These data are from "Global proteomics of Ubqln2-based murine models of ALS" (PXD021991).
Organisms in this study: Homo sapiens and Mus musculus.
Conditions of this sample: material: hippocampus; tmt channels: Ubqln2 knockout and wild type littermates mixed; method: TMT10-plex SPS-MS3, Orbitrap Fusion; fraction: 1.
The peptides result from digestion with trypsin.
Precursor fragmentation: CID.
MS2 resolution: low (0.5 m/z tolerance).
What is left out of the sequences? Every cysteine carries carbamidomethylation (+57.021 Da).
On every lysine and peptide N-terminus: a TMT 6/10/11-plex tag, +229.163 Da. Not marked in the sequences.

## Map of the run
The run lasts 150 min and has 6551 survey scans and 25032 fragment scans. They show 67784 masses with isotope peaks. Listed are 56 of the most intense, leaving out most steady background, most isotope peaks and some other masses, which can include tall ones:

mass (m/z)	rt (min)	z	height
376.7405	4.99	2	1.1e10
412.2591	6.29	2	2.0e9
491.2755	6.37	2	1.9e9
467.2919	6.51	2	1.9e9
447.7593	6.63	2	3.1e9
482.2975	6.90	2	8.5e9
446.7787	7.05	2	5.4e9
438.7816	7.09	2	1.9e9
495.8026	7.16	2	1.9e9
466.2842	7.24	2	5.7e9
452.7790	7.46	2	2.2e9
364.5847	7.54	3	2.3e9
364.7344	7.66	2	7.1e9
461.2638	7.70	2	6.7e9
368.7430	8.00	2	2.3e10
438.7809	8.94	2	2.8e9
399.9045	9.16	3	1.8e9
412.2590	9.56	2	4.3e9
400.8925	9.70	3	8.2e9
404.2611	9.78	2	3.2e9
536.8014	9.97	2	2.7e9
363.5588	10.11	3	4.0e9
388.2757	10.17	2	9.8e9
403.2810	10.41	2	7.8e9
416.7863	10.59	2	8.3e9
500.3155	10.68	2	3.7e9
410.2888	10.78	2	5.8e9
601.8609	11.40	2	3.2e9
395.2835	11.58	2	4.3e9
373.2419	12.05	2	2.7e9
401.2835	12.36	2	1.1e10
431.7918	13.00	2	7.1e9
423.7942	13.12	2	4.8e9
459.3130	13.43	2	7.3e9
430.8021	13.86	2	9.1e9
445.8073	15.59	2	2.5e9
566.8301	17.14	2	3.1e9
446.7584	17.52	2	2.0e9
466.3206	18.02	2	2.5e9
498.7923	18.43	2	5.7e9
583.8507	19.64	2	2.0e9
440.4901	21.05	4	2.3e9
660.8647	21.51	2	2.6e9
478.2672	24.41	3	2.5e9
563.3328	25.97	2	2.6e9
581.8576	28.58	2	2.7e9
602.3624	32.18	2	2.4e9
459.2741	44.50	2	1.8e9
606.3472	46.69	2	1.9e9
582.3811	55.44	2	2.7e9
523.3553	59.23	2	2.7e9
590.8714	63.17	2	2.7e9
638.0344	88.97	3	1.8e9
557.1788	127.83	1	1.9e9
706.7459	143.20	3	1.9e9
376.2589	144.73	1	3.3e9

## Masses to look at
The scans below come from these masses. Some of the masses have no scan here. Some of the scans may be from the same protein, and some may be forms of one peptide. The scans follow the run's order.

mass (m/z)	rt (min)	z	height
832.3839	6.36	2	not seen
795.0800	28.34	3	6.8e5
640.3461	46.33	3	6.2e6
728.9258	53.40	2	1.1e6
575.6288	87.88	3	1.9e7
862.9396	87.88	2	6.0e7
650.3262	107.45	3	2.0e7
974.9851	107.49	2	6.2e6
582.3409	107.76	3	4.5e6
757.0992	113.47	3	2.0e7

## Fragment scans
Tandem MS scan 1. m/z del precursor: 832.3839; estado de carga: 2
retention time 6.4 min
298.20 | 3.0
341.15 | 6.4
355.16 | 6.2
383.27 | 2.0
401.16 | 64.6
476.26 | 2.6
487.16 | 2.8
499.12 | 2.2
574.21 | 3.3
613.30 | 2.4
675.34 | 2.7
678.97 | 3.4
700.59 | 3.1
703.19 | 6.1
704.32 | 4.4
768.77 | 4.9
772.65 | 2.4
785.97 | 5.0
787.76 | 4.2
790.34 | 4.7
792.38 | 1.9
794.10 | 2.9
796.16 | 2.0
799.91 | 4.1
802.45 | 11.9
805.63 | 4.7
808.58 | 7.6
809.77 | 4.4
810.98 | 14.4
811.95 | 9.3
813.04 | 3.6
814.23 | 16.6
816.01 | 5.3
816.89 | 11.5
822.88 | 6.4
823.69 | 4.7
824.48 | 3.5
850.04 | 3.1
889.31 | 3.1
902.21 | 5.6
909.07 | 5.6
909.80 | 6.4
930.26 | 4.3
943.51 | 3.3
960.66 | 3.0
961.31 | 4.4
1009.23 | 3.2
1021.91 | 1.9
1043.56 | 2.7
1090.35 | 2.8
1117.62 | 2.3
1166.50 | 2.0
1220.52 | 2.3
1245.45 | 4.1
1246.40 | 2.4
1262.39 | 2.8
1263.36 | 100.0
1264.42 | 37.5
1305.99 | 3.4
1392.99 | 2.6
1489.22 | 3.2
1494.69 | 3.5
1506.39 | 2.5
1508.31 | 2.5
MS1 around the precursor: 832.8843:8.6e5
Fragment assignments: y3 at 401.16, y8 at 961.31, y9 at 1090.35, b2 at 487.16, b3 at 574.21, b4 at 703.19, b9 at 1263.36, y4-NH3 at 499.12, b5-NH3 at 814.23, b9-H2O at 1245.45, a4 at 675.34, b9 M+1 at 1264.42
Rank 1: EQSEQETSDPER (firm)
Protein: Discs large MAGUK scaffold protein 2 (Dlg2, E9Q2L2)

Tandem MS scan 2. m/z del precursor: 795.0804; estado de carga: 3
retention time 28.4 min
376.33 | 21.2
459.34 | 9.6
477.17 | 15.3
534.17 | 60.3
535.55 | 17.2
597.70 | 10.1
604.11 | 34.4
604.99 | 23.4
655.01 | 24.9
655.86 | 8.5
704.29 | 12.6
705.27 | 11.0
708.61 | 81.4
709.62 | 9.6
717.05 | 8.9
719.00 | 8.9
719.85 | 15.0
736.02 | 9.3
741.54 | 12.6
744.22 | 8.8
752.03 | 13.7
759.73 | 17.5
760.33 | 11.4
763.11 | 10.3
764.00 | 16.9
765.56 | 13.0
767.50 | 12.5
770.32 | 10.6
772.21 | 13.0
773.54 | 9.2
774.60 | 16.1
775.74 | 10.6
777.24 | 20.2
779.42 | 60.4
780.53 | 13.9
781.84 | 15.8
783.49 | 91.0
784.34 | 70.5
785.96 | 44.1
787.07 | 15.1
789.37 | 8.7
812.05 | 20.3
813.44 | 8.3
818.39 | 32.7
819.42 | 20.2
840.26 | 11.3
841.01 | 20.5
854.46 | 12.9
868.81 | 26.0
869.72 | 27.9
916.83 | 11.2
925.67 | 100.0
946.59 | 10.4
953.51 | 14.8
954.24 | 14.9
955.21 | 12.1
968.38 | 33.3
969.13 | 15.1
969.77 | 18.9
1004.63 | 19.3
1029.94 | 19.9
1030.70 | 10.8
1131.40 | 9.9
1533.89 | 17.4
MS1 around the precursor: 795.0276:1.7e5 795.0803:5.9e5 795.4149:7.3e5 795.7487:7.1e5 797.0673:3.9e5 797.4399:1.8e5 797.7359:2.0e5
Fragment assignments: y1 at 376.33, y2 at 477.17, y3 at 534.17, y5 at 704.29, y7 at 818.39, y8 at 946.59, y12^2+ at 708.61, y13^2+ at 765.56, b6 at 854.46, b7 at 968.38, b9^2+ at 597.70, b10^2+ at 655.01, b13^2+ at 812.05, b14^2+ at 840.26, b15^2+ at 868.81, b16^2+ at 925.67, b17^2+ at 954.24, b18^2+ at 1004.63, b12^2+ or b5 at 783.49, p-H2O^3+ at 789.37, y7 M+1 at 819.42
Rank 1: LHSTDANPQDEQGGGLGTK (firm)
Protein: PR domain zinc finger protein 8 (Prdm8, Q8BZ97)

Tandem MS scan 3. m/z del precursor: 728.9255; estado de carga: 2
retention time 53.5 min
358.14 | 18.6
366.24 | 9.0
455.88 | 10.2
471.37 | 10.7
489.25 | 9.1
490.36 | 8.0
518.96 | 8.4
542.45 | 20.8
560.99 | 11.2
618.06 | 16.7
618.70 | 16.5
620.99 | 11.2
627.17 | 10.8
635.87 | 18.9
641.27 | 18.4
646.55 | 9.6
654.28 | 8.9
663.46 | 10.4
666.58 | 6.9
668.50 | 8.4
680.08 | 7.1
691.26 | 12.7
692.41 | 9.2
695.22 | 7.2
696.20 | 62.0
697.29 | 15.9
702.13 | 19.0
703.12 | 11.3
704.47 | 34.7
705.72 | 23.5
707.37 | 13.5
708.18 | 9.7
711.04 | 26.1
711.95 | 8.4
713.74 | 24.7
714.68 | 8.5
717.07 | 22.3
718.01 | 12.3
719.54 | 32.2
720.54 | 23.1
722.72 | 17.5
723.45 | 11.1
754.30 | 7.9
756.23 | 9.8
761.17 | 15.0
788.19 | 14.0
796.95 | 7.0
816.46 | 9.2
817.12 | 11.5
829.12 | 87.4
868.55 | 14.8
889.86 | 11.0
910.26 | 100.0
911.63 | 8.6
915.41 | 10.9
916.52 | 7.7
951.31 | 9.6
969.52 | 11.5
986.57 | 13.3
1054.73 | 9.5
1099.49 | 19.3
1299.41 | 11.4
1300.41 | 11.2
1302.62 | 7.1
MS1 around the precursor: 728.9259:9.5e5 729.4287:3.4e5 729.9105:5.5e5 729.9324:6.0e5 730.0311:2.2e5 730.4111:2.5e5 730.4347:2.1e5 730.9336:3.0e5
Fragment assignments: y7 at 816.46, y8 at 915.41, y9 at 986.57, y10 at 1099.49, b1 at 358.14, b2 at 471.37, b3 at 542.45, b4 at 641.27, b5 at 754.30, b6 at 868.55, b8 at 1054.73, y9-NH3 at 969.52, p-H2O^2+ at 719.54, y8 M+1 at 916.52
Rank 1: QLAVLNVSNNR (firm)
Protein: Leucine-rich repeat-containing protein 61 (Lrrc61, Q8R2R5)

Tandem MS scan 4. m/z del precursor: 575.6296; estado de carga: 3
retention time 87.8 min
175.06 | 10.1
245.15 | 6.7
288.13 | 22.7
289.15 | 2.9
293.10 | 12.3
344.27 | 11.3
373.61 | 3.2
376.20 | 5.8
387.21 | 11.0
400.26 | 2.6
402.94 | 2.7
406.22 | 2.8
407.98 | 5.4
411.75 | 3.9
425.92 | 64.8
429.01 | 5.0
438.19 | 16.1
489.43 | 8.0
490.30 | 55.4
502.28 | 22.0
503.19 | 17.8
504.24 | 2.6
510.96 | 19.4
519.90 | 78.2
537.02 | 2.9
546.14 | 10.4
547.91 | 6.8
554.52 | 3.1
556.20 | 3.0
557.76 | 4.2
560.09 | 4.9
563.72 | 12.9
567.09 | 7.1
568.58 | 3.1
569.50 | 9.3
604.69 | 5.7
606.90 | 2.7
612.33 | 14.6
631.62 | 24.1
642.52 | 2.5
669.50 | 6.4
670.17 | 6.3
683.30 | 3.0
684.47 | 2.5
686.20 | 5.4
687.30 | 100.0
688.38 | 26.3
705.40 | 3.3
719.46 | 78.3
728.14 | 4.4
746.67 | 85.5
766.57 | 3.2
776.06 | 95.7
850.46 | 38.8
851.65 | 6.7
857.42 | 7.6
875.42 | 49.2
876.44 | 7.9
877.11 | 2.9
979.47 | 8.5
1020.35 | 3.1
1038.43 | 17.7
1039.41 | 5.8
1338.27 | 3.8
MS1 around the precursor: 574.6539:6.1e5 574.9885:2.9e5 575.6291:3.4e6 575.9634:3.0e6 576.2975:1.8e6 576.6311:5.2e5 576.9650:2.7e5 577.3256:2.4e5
Fragment assignments: y1 at 175.06, y2 at 288.13, y3 at 387.21, y4 at 502.28, y6^2+ at 373.61, y7 at 875.42, y7^2+ at 438.19, y8 at 1038.43, y8^2+ at 519.90, b4 at 687.30, b4^2+ at 344.27, b5 at 850.46, b5^2+ at 425.92, b6 at 979.47, b6^2+ at 490.30, b7^2+ at 547.91, b10^2+ at 719.46, b11^2+ at 776.06, y8-H2O^2+ at 510.96, b3-H2O at 556.20, a3 at 546.14, p-H2O^3+ at 569.50, b4 M+1 at 688.38, b5 M+1 at 851.65, y7 M+1 at 876.44, y8 M+1 at 1039.41
Rank 1: SWALYEDEDVIR (firm)
Protein: NCK-interacting protein with SH3 domain (Nckipsd, Q9ESJ4)

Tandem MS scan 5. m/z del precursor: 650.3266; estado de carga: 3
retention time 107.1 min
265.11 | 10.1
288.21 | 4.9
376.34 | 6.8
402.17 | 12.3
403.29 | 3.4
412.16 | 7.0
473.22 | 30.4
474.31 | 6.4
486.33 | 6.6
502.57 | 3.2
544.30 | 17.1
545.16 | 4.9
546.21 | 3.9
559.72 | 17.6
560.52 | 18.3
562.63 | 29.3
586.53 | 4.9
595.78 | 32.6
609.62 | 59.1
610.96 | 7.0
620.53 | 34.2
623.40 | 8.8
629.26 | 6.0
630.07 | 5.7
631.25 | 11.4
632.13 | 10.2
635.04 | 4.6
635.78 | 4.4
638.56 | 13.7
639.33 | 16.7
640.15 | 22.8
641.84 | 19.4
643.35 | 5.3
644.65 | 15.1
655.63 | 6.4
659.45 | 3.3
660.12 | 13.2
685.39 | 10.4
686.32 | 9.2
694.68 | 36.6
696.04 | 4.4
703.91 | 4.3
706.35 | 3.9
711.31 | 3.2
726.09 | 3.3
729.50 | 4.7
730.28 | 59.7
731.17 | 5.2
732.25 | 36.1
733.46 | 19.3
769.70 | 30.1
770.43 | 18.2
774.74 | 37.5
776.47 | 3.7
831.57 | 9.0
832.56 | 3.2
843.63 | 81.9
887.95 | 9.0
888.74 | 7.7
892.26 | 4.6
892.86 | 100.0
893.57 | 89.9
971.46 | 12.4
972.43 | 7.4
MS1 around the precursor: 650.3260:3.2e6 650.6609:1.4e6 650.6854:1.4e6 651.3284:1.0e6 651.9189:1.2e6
Fragment assignments: y2 at 288.21, y3 at 402.17, y4 at 473.22, y5 at 544.30, y6 at 631.25, y7 at 732.25, b7 at 971.46, b8^2+ at 559.72, b9^2+ at 609.62, b10^2+ at 660.12, b13^2+ at 774.74, b15^2+ at 887.95, y12-H2O^2+ at 639.33, y8 or b14^2+ at 831.57, p-H2O^3+ at 644.65, y3 M+1 at 403.29, y4 M+1 at 474.31, y5 M+1 at 545.16, b7 M+1 at 972.43
Rank 1: DDPPAMDFVTSAANLR (good)
Protein: SUMO-activating enzyme subunit 2 (Uba2, Q9Z1F9)

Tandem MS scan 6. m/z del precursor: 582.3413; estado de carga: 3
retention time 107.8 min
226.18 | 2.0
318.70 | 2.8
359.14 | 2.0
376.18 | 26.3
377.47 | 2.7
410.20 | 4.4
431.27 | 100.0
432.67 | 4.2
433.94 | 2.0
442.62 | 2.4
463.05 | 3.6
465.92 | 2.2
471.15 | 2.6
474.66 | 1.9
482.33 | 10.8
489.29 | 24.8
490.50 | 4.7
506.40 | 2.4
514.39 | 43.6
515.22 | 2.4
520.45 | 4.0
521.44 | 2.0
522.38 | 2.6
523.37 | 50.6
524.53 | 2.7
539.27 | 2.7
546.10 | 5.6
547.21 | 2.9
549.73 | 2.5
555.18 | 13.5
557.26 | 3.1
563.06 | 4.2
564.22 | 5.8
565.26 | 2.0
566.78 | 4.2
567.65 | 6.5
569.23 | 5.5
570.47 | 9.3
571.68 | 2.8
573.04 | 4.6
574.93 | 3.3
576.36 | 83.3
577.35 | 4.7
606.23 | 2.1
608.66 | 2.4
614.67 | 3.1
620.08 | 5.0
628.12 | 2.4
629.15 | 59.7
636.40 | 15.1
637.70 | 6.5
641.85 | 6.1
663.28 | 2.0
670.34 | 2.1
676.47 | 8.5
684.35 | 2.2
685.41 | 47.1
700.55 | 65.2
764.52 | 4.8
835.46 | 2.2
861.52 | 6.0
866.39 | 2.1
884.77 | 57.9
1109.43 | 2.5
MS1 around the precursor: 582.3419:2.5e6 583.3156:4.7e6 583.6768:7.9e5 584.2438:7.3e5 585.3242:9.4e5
Fragment assignments: y1 at 376.18, y2 at 489.29, y3 at 636.40, y4 at 764.52, y5 at 861.52, y5^2+ at 431.27, y7^2+ at 523.37, b1 at 359.14, b3 at 569.23, b4 at 700.55, b8 at 1109.43, b8^2+ at 555.18, b9^2+ at 629.15, b10^2+ at 685.41, y7-H2O^2+ at 514.39, b7-H2O^2+ at 482.33, b10-H2O^2+ at 676.47, p-H2O^3+ at 576.36
Rank 1: EPLMPSPQFIK (firm)
Protein: Mitochondrial import receptor subunit TOM70 (Tomm70, Q9CZW5)

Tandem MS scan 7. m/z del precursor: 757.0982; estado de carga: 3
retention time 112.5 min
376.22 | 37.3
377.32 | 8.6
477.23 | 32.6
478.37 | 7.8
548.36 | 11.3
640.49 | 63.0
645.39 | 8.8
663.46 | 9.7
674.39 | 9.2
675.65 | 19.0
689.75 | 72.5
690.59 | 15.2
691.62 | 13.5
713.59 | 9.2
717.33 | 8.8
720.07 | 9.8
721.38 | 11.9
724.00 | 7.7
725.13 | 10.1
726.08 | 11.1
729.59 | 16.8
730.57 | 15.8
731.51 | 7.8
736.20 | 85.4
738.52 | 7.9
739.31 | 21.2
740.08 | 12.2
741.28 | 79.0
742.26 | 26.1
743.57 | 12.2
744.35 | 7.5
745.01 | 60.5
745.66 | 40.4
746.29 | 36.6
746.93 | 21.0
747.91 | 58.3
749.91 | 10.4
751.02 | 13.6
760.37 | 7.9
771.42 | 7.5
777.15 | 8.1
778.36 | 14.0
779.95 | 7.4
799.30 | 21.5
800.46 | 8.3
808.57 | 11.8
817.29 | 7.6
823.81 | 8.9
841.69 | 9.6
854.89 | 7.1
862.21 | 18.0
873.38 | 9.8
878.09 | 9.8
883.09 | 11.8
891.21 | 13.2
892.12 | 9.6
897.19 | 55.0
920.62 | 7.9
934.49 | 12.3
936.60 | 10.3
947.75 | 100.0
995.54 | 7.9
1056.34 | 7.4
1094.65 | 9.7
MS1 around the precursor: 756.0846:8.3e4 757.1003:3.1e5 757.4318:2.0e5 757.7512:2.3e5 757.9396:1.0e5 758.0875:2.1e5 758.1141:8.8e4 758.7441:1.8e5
Fragment assignments: none made
Rank 1: unassigned

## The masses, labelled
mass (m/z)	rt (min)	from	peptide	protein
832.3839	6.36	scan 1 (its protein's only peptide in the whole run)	EQSEQETSDPER	Dlg2 (rests on one peptide)
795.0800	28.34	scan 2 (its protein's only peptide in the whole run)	LHSTDANPQDEQGGGLGTK	Prdm8 (rests on one peptide)
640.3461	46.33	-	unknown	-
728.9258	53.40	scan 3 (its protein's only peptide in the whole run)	QLAVLNVSNNR	Lrrc61 (rests on one peptide)
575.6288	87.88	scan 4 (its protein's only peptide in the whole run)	SWALYEDEDVIR	Nckipsd (rests on one peptide)
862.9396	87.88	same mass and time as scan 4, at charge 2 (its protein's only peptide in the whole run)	SWALYEDEDVIR	Nckipsd (rests on one peptide)
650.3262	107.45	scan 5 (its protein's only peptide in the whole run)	DDPPAMDFVTSAANLR	Uba2 (rests on one peptide)
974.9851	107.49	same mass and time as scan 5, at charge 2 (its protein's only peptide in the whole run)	DDPPAMDFVTSAANLR	Uba2 (rests on one peptide)
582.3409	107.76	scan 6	EPLMPSPQFIK	Tomm70
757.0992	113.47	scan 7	unknown	-